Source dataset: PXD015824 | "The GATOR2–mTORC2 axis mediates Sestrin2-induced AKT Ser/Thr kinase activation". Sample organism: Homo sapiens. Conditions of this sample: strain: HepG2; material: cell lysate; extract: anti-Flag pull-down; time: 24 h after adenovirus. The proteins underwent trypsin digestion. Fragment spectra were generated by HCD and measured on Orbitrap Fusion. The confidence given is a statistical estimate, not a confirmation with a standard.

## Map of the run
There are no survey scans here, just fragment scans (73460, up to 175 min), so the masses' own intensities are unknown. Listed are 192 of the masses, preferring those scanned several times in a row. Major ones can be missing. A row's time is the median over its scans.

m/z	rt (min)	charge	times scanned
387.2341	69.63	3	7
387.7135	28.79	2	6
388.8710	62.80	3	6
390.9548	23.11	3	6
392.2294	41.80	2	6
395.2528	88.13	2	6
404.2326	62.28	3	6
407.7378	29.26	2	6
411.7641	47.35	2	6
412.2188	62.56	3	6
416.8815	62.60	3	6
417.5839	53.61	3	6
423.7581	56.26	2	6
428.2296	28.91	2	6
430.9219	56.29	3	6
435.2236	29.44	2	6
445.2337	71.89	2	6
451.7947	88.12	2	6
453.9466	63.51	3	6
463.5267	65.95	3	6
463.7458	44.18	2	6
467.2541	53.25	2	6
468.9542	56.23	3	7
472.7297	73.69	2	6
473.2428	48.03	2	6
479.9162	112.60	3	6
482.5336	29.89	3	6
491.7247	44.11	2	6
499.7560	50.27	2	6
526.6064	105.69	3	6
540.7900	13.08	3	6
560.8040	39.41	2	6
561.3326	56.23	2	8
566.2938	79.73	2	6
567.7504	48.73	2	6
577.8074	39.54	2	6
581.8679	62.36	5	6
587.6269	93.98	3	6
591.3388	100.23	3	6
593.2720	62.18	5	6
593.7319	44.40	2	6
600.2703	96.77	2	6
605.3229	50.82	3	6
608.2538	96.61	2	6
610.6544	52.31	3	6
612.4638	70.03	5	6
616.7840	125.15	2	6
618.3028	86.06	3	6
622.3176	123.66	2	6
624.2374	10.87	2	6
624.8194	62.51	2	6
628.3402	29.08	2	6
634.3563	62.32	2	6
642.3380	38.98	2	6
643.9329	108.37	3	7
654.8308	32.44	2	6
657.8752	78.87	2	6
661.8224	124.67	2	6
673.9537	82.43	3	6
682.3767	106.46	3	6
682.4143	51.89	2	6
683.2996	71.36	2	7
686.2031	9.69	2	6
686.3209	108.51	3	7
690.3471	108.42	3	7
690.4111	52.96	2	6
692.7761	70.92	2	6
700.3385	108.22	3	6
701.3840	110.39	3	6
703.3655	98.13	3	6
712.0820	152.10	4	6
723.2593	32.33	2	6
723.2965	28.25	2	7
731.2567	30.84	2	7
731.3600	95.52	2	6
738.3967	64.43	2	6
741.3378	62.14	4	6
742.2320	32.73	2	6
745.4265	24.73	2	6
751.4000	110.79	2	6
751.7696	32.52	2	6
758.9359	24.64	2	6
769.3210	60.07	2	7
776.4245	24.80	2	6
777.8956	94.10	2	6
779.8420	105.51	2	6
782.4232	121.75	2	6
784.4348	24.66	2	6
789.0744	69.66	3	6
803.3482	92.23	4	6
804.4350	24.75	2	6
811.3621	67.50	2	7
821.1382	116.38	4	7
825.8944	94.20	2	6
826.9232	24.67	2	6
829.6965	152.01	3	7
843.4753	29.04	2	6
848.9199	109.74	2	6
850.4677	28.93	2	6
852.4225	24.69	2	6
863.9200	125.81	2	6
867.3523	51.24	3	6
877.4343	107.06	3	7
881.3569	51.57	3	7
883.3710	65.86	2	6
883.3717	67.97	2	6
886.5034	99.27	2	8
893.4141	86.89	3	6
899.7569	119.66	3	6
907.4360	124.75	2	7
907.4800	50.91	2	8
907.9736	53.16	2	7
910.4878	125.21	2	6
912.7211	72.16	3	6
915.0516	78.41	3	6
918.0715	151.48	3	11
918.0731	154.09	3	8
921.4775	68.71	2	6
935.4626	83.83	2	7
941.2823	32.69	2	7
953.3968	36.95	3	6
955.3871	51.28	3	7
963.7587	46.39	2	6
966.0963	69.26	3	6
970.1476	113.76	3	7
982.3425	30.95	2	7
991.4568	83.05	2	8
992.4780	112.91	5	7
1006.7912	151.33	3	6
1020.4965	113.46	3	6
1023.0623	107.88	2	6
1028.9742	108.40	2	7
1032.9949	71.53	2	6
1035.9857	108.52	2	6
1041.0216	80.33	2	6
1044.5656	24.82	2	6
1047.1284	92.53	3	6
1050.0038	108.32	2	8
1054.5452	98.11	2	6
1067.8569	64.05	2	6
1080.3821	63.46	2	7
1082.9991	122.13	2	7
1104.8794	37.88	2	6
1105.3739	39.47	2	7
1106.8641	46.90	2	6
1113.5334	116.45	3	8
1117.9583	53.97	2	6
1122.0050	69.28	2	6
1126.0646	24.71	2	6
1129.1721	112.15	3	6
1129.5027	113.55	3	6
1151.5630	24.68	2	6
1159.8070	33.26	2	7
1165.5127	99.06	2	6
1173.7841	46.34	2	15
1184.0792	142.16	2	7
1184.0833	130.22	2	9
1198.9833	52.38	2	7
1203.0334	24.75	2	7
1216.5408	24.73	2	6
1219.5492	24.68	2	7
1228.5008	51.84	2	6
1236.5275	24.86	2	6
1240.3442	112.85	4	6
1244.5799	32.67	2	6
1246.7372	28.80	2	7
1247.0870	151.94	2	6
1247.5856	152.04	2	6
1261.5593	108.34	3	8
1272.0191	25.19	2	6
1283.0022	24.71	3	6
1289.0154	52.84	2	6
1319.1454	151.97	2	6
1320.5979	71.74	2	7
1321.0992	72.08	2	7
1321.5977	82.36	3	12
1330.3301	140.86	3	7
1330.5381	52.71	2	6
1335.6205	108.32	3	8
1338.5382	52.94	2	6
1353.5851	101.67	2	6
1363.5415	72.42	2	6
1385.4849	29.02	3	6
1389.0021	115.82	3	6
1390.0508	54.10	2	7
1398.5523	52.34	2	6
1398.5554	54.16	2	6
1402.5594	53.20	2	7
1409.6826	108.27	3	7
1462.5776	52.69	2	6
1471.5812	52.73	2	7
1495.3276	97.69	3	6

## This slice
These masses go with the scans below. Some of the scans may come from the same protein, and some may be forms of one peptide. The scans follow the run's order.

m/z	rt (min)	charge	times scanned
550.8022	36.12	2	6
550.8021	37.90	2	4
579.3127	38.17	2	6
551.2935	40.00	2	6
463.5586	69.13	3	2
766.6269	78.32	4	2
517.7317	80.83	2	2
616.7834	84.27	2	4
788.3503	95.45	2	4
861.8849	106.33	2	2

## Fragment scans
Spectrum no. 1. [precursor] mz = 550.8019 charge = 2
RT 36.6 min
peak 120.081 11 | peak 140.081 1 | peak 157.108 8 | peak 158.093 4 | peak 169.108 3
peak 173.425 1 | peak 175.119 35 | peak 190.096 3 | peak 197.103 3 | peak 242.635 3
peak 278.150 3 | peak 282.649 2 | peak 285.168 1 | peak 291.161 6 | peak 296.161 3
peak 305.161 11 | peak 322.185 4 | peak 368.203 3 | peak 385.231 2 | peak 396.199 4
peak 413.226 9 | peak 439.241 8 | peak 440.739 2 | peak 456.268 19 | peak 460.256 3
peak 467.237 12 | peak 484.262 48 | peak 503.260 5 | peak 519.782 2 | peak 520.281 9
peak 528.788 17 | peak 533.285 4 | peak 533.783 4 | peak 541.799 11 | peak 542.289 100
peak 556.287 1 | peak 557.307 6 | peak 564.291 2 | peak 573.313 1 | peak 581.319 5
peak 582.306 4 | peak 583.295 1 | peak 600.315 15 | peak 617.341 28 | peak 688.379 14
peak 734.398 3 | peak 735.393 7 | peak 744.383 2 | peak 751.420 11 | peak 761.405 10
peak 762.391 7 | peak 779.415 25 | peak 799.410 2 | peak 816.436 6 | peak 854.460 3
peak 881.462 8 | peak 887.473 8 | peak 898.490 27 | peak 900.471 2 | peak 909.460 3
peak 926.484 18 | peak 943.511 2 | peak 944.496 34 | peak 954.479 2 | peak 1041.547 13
ID: RGAQAPPTFR, confident, 99%
From: Sestrin-2 (SESN2, P58004)
Annotation:
175.12	y(1) +R
322.19	y(2) +F
617.34	y(5) +PPT
688.38	y(6) +A
816.44	y(7) +Q
887.47	y(8) +A
944.50	y(9) +G
285.17	b(3) +RGA
413.23	b(4) +Q
484.26	b(5) +A
242.64	b(5)²⁺
581.32	b(6) +P
291.16	b(6)²⁺
779.42	b(8) +PT
926.48	b(9) +F
157.11	y(1)-H2O
158.09	y(1)-NH3
305.16	y(2)-NH3
503.26	y(4)-NH3
600.32	y(5)-NH3
799.41	y(7)-NH3
197.10	b(2)-NH3
396.20	b(4)-NH3
467.24	b(5)-NH3
564.29	b(6)-NH3
282.65	b(6)-NH3²⁺
761.41	b(8)-H2O
762.39	b(8)-NH3
909.46	b(9)-NH3
385.23	a(4)
456.27	a(5)
751.42	a(8)
898.49	a(9)
541.80	parent-H2O²⁺
542.29	parent-NH3²⁺
278.15	int(PPT-H2O)
296.16	int(PPT)
120.08	imm F

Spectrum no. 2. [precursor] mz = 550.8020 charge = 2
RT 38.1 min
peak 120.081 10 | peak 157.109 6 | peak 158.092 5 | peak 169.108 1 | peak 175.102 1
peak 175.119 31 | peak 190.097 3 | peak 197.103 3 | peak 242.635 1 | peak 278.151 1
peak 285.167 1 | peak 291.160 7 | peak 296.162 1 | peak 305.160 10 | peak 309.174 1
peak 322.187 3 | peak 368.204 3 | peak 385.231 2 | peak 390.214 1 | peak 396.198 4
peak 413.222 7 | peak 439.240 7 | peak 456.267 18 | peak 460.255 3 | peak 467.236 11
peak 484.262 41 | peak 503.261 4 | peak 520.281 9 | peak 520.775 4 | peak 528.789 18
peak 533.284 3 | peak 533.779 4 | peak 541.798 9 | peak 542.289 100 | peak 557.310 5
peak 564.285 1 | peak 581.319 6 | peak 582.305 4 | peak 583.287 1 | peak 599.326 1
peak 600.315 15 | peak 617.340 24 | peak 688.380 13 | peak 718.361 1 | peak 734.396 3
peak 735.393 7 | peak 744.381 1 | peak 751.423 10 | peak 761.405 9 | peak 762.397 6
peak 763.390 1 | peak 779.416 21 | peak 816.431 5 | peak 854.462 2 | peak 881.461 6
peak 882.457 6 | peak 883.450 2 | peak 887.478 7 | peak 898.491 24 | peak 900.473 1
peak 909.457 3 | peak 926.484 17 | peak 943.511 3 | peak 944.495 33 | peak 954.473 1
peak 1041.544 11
The same precursor as scan 1, but 2 min later. Shared peaks include that scan's b(9), y(1), y(2), y(5), y(6), y(7), y(8) and y(9).
ID: RGAQAPPTFR, confident, 99%
From: Sestrin-2 (SESN2, P58004)
Annotation:
175.12	y(1) +R
322.19	y(2) +F
617.34	y(5) +PPT
309.17	y(5)²⁺
688.38	y(6) +A
816.43	y(7) +Q
887.48	y(8) +A
944.50	y(9) +G
285.17	b(3) +RGA
413.22	b(4) +Q
484.26	b(5) +A
242.64	b(5)²⁺
581.32	b(6) +P
291.16	b(6)²⁺
779.42	b(8) +PT
390.21	b(8)²⁺
926.48	b(9) +F
157.11	y(1)-H2O
158.09	y(1)-NH3
305.16	y(2)-NH3
503.26	y(4)-NH3
599.33	y(5)-H2O
600.32	y(5)-NH3
197.10	b(2)-NH3
396.20	b(4)-NH3
467.24	b(5)-NH3
564.29	b(6)-NH3
761.41	b(8)-H2O
909.46	b(9)-NH3
385.23	a(4)
456.27	a(5)
751.42	a(8)
898.49	a(9)
541.80	parent-H2O²⁺
542.29	parent-NH3²⁺
278.15	int(PPT-H2O)
296.16	int(PPT)
120.08	imm F

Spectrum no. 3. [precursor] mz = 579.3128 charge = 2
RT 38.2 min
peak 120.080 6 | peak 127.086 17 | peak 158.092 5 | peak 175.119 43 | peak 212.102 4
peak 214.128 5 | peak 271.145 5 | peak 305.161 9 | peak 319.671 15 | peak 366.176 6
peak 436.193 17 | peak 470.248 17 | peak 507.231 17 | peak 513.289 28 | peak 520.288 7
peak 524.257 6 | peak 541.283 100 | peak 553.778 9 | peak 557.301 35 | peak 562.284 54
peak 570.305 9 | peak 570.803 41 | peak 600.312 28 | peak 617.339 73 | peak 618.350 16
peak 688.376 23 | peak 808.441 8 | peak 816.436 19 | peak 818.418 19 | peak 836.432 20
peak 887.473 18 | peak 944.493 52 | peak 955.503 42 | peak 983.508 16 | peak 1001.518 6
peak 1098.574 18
Compared with scan 2, this peptide measures about 57.02 Da heavier. Shared peaks include that scan's y(1), y(5), y(6), y(7), y(8) and y(9). Moved by the same mass, divided by the ion's charge: scan 2's b(4) to 470.25, b(5) to 541.28, b(5)²⁺ to 271.15, b(6)²⁺ to 319.67, b(8) to 836.43.
ID: [Carbamidomethyl]-RGAQAPPTFR, leaning, 75%
From: Sestrin-2 (SESN2, P58004), if the peptide is right
Annotation:
175.12	y(1) +R
520.29	y(4) +PTF
617.34	y(5) +P
688.38	y(6) +A
816.44	y(7) +Q
887.47	y(8) +A
944.49	y(9) +G
214.13	b(1) +[Carbamidomethyl]-R
470.25	b(4) +GAQ
541.28	b(5) +A
271.15	b(5)²⁺
319.67	b(6)²⁺ +P
836.43	b(8) +PT
983.51	b(9) +F
158.09	y(1)-NH3
305.16	y(2)-NH3
600.31	y(5)-NH3
524.26	b(5)-NH3
818.42	b(8)-H2O
513.29	a(5)
808.44	a(8)
955.50	a(9)
570.31	parent-H2O²⁺
570.80	parent-NH3²⁺
120.08	imm F

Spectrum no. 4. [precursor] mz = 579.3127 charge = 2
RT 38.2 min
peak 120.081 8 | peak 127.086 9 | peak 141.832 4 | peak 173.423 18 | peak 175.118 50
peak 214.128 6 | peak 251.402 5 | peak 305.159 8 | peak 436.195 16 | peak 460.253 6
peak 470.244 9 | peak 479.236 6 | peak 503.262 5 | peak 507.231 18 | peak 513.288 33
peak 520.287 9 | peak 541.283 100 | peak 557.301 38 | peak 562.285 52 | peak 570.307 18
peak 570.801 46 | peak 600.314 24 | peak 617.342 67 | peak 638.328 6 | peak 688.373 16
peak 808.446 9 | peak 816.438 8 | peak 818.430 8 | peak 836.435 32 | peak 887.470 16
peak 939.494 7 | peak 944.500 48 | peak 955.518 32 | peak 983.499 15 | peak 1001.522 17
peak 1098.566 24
Compared with scan 2, this peptide measures about 57.02 Da heavier. Shared peaks include that scan's y(1), y(5), y(6), y(7), y(8) and y(9). Moved by the same mass: scan 2's b(4) to 470.24, b(5) to 541.28, b(6) to 638.33, b(8) to 836.44, b(9) to 983.50.
ID: [Carbamidomethyl]-RGAQAPPTFR, leaning, 75%
From: Sestrin-2 (SESN2, P58004), if the peptide is right
Annotation:
175.12	y(1) +R
520.29	y(4) +PTF
617.34	y(5) +P
688.37	y(6) +A
816.44	y(7) +Q
887.47	y(8) +A
944.50	y(9) +G
214.13	b(1) +[Carbamidomethyl]-R
470.24	b(4) +GAQ
541.28	b(5) +A
638.33	b(6) +P
836.44	b(8) +PT
983.50	b(9) +F
305.16	y(2)-NH3
503.26	y(4)-NH3
600.31	y(5)-NH3
818.43	b(8)-H2O
513.29	a(5)
570.31	parent-H2O²⁺
570.80	parent-NH3²⁺
120.08	imm F

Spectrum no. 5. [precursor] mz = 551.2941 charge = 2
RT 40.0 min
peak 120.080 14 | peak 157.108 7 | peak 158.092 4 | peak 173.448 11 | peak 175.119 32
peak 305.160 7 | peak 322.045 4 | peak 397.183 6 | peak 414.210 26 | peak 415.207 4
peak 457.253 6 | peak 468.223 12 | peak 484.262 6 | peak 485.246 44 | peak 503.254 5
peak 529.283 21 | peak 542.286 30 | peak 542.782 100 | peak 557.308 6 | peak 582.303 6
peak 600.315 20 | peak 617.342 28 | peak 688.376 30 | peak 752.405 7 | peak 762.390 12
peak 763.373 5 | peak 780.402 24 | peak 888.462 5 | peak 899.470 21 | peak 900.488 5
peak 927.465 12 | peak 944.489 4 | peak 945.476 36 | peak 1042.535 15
Against scan 2, the neutral mass is about 0.98 Da heavier. The peaks in common include that scan's y(1), y(5) and y(6). Moved by the same mass: scan 2's b(4) to 414.21, b(5) to 485.25, b(6) to 582.30, b(8) to 780.40, b(9) to 927.47.
ID: RGAQ[Deamidated]APPTFR, fairly confident, 95%
From: Sestrin-2 (SESN2, P58004)
Annotation:
175.12	y(1) +R
617.34	y(5)
688.38	y(6) +A
888.46	y(8) +AQ[Deamidated]
945.48	y(9) +G
414.21	b(4)
485.25	b(5) +A
582.30	b(6) +P
780.40	b(8) +PT
927.47	b(9) +F
157.11	y(1)-H2O
158.09	y(1)-NH3
305.16	y(2)-NH3
503.25	y(4)-NH3
600.32	y(5)-NH3
397.18	b(4)-NH3
468.22	b(5)-NH3
762.39	b(8)-H2O
763.37	b(8)-NH3
457.25	a(5)
752.41	a(8)
899.47	a(9)
542.29	parent-H2O²⁺
542.78	parent-NH3²⁺
120.08	imm F

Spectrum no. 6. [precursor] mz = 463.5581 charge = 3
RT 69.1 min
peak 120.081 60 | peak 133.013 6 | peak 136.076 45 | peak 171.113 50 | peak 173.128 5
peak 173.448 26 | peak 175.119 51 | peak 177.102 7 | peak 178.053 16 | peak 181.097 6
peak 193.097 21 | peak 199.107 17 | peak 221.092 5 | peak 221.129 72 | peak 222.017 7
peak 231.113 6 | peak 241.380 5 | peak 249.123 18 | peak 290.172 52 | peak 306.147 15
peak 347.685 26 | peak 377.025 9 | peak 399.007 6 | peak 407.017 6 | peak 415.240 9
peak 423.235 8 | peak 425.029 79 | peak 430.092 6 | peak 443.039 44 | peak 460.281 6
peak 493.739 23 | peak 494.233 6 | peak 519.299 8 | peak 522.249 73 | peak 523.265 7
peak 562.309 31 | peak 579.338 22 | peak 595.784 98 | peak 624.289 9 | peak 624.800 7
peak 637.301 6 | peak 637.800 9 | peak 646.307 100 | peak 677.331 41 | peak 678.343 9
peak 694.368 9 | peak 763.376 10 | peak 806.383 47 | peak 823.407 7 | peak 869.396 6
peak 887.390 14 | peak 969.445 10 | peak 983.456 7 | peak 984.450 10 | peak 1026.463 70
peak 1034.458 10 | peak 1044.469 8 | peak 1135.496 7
ID: PTFGYEDFTRR, confident, 99%
From: Sestrin-2 (SESN2, P58004)
Annotation:
175.12	y(1) +R
579.34	y(4) +FTR
290.17	y(4)²⁺
694.37	y(5) +D
347.69	y(5)²⁺
823.41	y(6) +E
493.74	y(7)²⁺ +Y
522.25	y(8)²⁺ +G
595.78	y(9)²⁺ +F
646.31	y(10)²⁺ +T
199.11	b(2) +PT
415.24	y(3)-NH3
562.31	y(4)-NH3
677.33	y(5)-NH3
806.38	y(6)-NH3
969.45	y(7)-NH3
1026.46	y(8)-NH3
637.30	y(10)-H2O²⁺
637.80	y(10)-NH3²⁺
181.10	b(2)-H2O
171.11	a(2)
193.10	int(GY-CO)
221.09	int(GY)
221.13	int(TF-CO)
231.11	int(TF-H2O)
249.12	int(TF)
306.15	int(TFG)
120.08	imm F
136.08	imm Y

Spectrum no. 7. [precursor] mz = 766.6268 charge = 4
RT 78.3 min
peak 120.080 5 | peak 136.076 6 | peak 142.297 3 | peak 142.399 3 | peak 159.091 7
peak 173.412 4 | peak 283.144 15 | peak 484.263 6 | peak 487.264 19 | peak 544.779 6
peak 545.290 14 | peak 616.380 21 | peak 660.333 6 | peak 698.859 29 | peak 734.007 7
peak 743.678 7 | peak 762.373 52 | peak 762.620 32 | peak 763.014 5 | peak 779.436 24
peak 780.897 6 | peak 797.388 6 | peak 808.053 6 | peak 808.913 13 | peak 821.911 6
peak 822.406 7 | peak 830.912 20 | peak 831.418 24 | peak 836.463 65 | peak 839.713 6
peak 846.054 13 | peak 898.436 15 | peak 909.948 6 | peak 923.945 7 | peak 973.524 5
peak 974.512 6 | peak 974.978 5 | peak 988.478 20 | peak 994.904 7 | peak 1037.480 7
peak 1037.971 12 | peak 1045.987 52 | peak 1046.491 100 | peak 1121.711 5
ID: RGAQAPPTFRAQDYTWEDHGYSLIQR, fairly confident, 90%
From: Sestrin-2 (SESN2, P58004)
Annotation:
616.38	y(5)
779.44	y(6) +Y
836.46	y(7) +G
973.52	y(8) +H
487.26	y(8)²⁺
544.78	y(9)²⁺ +D
762.37	y(18)³⁺
484.26	b(5)
698.86	b(13)²⁺
830.91	b(15)²⁺ +YT
923.95	b(16)²⁺ +W
988.48	b(17)²⁺ +E
1045.99	b(18)²⁺ +D
821.91	b(15)-H2O²⁺
822.41	b(15)-NH3²⁺
1037.48	b(18)-NH3²⁺
120.08	imm F
136.08	imm Y
159.09	imm W
831.42	b(15)²⁺ 13C
1046.49	b(18)²⁺ 13C

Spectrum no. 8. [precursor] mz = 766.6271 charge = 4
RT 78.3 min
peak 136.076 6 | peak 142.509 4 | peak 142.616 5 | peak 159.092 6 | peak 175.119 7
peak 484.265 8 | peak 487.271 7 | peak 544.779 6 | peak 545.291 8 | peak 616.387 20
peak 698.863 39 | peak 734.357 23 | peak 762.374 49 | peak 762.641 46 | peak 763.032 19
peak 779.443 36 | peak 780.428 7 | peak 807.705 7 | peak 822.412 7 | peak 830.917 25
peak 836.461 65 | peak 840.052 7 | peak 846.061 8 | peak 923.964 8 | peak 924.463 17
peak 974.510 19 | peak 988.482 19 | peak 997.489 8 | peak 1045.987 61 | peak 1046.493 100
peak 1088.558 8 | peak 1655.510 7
The same precursor as scan 7 and at about the same time. The peaks in common include that scan's b(17)²⁺, b(18)²⁺, y(5), y(6), y(7), y(8)²⁺, y(9)²⁺ and y(18)³⁺.
ID: RGAQAPPTFRAQDYTWEDHGYSLIQR, fairly confident, 90%
From: Sestrin-2 (SESN2, P58004)
Annotation:
175.12	y(1) +R
616.39	y(5)
779.44	y(6) +Y
836.46	y(7) +G
487.27	y(8)²⁺ +H
1088.56	y(9) +D
544.78	y(9)²⁺
762.37	y(18)³⁺
484.27	b(5)
698.86	b(13)²⁺
830.92	b(15)²⁺ +YT
923.96	b(16)²⁺ +W
988.48	b(17)²⁺ +E
1045.99	b(18)²⁺ +D
822.41	b(15)-NH3²⁺
136.08	imm Y
159.09	imm W
924.46	b(16)²⁺ 13C
1046.49	b(18)²⁺ 13C

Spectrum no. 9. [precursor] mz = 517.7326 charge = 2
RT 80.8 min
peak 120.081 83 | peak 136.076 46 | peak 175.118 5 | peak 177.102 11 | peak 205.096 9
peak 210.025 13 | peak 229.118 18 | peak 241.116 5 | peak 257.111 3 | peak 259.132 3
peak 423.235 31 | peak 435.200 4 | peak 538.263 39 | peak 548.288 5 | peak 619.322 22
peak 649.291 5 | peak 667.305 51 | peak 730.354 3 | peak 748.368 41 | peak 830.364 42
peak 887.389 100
ID: FGYEDFTR, confident, 99%
From: Sestrin-2 (SESN2, P58004)
Annotation:
175.12	y(1) +R
423.24	y(3) +FT
538.26	y(4) +D
667.31	y(5) +E
830.36	y(6) +Y
887.39	y(7) +G
205.10	b(2) +FG
649.29	y(5)-H2O
435.20	y(7)-H2O²⁺
177.10	a(2)
120.08	imm F
136.08	imm Y

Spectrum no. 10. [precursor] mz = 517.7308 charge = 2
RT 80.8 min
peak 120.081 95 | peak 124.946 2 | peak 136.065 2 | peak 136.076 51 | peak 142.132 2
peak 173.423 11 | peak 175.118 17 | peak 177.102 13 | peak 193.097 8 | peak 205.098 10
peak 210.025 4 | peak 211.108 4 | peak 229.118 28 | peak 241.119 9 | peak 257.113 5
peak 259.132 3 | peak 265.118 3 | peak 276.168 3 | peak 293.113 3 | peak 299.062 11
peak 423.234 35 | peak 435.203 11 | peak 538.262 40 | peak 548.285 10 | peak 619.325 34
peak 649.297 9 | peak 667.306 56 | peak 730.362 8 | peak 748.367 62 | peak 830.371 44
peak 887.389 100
The same precursor as scan 9 and at about the same time. Recurring here: that scan's b(2), y(1), y(3), y(4), y(5), y(6) and y(7).
ID: FGYEDFTR, confident, 99%
From: Sestrin-2 (SESN2, P58004)
Annotation:
175.12	y(1) +R
276.17	y(2) +T
423.23	y(3) +F
538.26	y(4) +D
667.31	y(5) +E
830.37	y(6) +Y
887.39	y(7) +G
205.10	b(2) +FG
649.30	y(5)-H2O
177.10	a(2)
265.12	int(YE-CO)
293.11	int(YE)
120.08	imm F
136.08	imm Y

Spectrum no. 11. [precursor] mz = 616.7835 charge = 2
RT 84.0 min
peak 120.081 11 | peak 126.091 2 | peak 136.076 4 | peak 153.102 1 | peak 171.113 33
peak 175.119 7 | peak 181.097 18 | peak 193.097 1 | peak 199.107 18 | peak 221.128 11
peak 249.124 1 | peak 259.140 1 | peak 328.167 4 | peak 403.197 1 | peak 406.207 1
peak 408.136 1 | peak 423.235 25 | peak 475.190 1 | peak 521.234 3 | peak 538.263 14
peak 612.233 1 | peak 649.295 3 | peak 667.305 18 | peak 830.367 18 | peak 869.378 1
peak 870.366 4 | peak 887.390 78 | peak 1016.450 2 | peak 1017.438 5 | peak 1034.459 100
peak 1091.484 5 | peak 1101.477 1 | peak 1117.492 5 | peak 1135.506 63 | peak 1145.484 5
Relative to scan 6, the neutral mass is about 156.10 Da lighter. Shared peaks include that scan's b(2) and y(1). Shifted by that mass: that scan's y(4) to 423.24 (y(3) here), y(5) to 538.26 (y(4) here), y(6) to 667.31 (y(5) here).
ID: PTFGYEDFTR, confident, 99%
From: Sestrin-2 (SESN2, P58004)
Annotation:
175.12	y(1) +R
423.24	y(3) +FT
538.26	y(4) +D
667.31	y(5) +E
830.37	y(6) +Y
887.39	y(7) +G
1034.46	y(8) +F
1135.51	y(9) +T
199.11	b(2) +PT
403.20	b(4) +FG
259.14	y(2)-NH3
406.21	y(3)-NH3
521.23	y(4)-NH3
649.30	y(5)-H2O
869.38	y(7)-H2O
870.37	y(7)-NH3
1016.45	y(8)-H2O
1017.44	y(8)-NH3
1117.49	y(9)-H2O
181.10	b(2)-H2O
328.17	b(3)-H2O
171.11	a(2)
221.13	int(TF-CO)
249.12	int(TF)
120.08	imm F
136.08	imm Y

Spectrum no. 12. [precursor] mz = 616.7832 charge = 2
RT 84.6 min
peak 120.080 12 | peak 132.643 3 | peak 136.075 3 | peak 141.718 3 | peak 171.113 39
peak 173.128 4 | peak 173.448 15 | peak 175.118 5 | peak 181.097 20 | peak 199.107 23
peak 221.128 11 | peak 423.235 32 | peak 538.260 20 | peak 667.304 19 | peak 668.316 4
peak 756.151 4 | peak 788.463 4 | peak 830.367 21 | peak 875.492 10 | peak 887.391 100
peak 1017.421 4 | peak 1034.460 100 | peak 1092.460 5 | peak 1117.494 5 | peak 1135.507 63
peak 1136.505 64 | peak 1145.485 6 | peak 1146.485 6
Same precursor as scan 11. Shared peaks include that scan's y(1), y(3), y(4), y(5), y(6), y(7), y(8) and y(9).
ID: PTFGYEDFTR, confident, 99%
From: Sestrin-2 (SESN2, P58004)
Annotation:
175.12	y(1) +R
423.24	y(3) +FT
538.26	y(4) +D
667.30	y(5) +E
830.37	y(6) +Y
887.39	y(7) +G
1034.46	y(8) +F
1135.51	y(9) +T
199.11	b(2) +PT
1017.42	y(8)-NH3
1117.49	y(9)-H2O
181.10	b(2)-H2O
171.11	a(2)
120.08	imm F
136.08	imm Y
1136.51	y(9) 13C

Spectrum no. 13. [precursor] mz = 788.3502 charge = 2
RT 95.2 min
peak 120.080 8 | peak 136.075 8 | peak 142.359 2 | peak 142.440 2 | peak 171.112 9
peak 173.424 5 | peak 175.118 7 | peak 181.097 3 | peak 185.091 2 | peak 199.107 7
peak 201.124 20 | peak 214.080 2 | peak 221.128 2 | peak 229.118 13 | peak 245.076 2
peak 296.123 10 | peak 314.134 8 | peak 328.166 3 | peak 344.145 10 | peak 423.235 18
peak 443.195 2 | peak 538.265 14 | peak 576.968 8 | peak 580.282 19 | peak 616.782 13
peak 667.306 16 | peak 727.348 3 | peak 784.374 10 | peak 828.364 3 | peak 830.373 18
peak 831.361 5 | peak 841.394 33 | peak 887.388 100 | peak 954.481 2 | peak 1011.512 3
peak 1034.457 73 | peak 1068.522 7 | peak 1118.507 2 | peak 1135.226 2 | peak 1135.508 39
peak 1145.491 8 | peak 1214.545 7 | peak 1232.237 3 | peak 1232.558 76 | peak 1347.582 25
Compared with scan 11, the neutral mass is about 343.13 Da heavier. The peaks in common include scan 11's y(1), y(3), y(4), y(5), y(6), y(7), y(8) and y(9).
ID: VEDPTFGYEDFTR, confident, 99%
From: Sestrin-2 (SESN2, P58004)
Annotation:
175.12	y(1) +R
423.24	y(3) +FT
538.27	y(4) +D
667.31	y(5) +E
830.37	y(6) +Y
887.39	y(7) +G
1034.46	y(8) +F
1135.51	y(9) +T
1232.56	y(10) +P
616.78	y(10)²⁺
1347.58	y(11) +D
229.12	b(2) +VE
344.15	b(3) +D
1214.55	y(10)-H2O
201.12	a(2)
171.11	int(PT-CO)
181.10	int(PT-H2O)
199.11	int(PT)
245.08	int(ED)
296.12	int(DPT-H2O)
314.13	int(DPT)
120.08	imm F
136.08	imm Y

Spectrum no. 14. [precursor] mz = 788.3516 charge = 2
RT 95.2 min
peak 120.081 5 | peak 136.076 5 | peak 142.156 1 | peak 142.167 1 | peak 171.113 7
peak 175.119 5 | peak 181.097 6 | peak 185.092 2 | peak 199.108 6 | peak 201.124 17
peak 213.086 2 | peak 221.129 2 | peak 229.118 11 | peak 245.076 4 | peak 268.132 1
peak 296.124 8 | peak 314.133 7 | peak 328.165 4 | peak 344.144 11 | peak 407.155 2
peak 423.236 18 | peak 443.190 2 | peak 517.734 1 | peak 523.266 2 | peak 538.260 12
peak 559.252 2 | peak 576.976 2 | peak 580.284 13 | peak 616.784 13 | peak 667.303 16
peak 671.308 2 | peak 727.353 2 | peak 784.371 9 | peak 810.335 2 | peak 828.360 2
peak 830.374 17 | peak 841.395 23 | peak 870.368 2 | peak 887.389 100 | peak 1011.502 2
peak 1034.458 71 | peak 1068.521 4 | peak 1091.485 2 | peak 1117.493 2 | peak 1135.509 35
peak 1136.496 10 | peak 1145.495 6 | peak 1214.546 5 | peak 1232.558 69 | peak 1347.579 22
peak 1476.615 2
Same precursor as scan 13 and at about the same time. Recurring here: that scan's y(5), y(6), y(7), y(8), y(9), y(10), y(10)²⁺ and y(11).
ID: VEDPTFGYEDFTR, confident, 99%
From: Sestrin-2 (SESN2, P58004)
Annotation:
175.12	y(1) +R
423.24	y(3) +FT
538.26	y(4) +D
667.30	y(5) +E
830.37	y(6) +Y
887.39	y(7) +G
1034.46	y(8) +F
517.73	y(8)²⁺
1135.51	y(9) +T
1232.56	y(10) +P
616.78	y(10)²⁺
1347.58	y(11) +D
1476.62	y(12) +E
229.12	b(2) +VE
344.14	b(3) +D
870.37	y(7)-NH3
1117.49	y(9)-H2O
559.25	y(9)-H2O²⁺
1214.55	y(10)-H2O
671.31	b(6)-H2O
201.12	a(2)
171.11	int(PT-CO)
181.10	int(PT-H2O)
185.09	int(DP-CO)
199.11	int(PT)
213.09	int(DP)
245.08	int(ED)
296.12	int(DPT-H2O)
314.13	int(DPT)
120.08	imm F
136.08	imm Y

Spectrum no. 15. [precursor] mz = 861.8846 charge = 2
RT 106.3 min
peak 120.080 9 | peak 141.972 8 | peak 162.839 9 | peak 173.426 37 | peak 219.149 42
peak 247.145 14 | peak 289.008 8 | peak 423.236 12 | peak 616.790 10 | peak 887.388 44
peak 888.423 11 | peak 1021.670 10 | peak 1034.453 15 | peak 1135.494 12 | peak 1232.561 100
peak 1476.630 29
Compared with scan 14, the neutral mass is about 147.07 Da heavier. Shared peaks include scan 14's y(3), y(7), y(8), y(9), y(10), y(10)²⁺ and y(12).
ID: FVEDPTFGYEDFTR, fairly confident, 90%
From: Sestrin-2 (SESN2, P58004)
Annotation:
423.24	y(3) +FTR
887.39	y(7)
1034.45	y(8) +F
1135.49	y(9) +T
1232.56	y(10) +P
616.79	y(10)²⁺
1476.63	y(12) +ED
247.15	b(2) +FV
219.15	a(2)
120.08	imm F

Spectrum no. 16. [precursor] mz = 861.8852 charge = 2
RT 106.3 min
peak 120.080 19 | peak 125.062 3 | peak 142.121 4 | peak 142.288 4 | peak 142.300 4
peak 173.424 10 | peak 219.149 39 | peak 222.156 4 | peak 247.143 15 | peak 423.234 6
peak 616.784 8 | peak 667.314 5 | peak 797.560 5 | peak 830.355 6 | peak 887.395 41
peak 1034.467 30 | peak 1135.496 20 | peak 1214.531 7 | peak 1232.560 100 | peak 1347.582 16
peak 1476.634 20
Same precursor as scan 15 and at about the same time. Shared peaks include that scan's b(2), y(3), y(7), y(8), y(9), y(10), y(10)²⁺ and y(12).
ID: FVEDPTFGYEDFTR, confident, 99%
From: Sestrin-2 (SESN2, P58004)
Annotation:
423.23	y(3) +FTR
667.31	y(5) +ED
830.36	y(6) +Y
887.40	y(7) +G
1034.47	y(8) +F
1135.50	y(9) +T
1232.56	y(10) +P
616.78	y(10)²⁺
1347.58	y(11) +D
1476.63	y(12) +E
247.14	b(2) +FV
1214.53	y(10)-H2O
219.15	a(2)
120.08	imm F

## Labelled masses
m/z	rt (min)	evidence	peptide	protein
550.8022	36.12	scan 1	RGAQAPPTFR	SESN2
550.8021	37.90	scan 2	RGAQAPPTFR	SESN2
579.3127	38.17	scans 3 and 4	[Carbamidomethyl]-RGAQAPPTFR (uncertain)	SESN2, if the peptide is right
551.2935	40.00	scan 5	RGAQ[Deamidated]APPTFR	SESN2
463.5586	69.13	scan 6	PTFGYEDFTRR	SESN2
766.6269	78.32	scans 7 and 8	RGAQAPPTFRAQDYTWEDHGYSLIQR	SESN2
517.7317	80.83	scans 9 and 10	FGYEDFTR	SESN2
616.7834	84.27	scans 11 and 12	PTFGYEDFTR	SESN2
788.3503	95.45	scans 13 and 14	VEDPTFGYEDFTR	SESN2
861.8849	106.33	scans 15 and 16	FVEDPTFGYEDFTR	SESN2

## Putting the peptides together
- Scans 1, 2, 5, 6, 7, 8, 9, 10, 11, 12, 13, 14, 15 and 16: 7 peptides of Sestrin-2 (SESN2, P58004). These scans cover residues 315-354 of its 480 residues. Scans 3 and 4 may belong here too.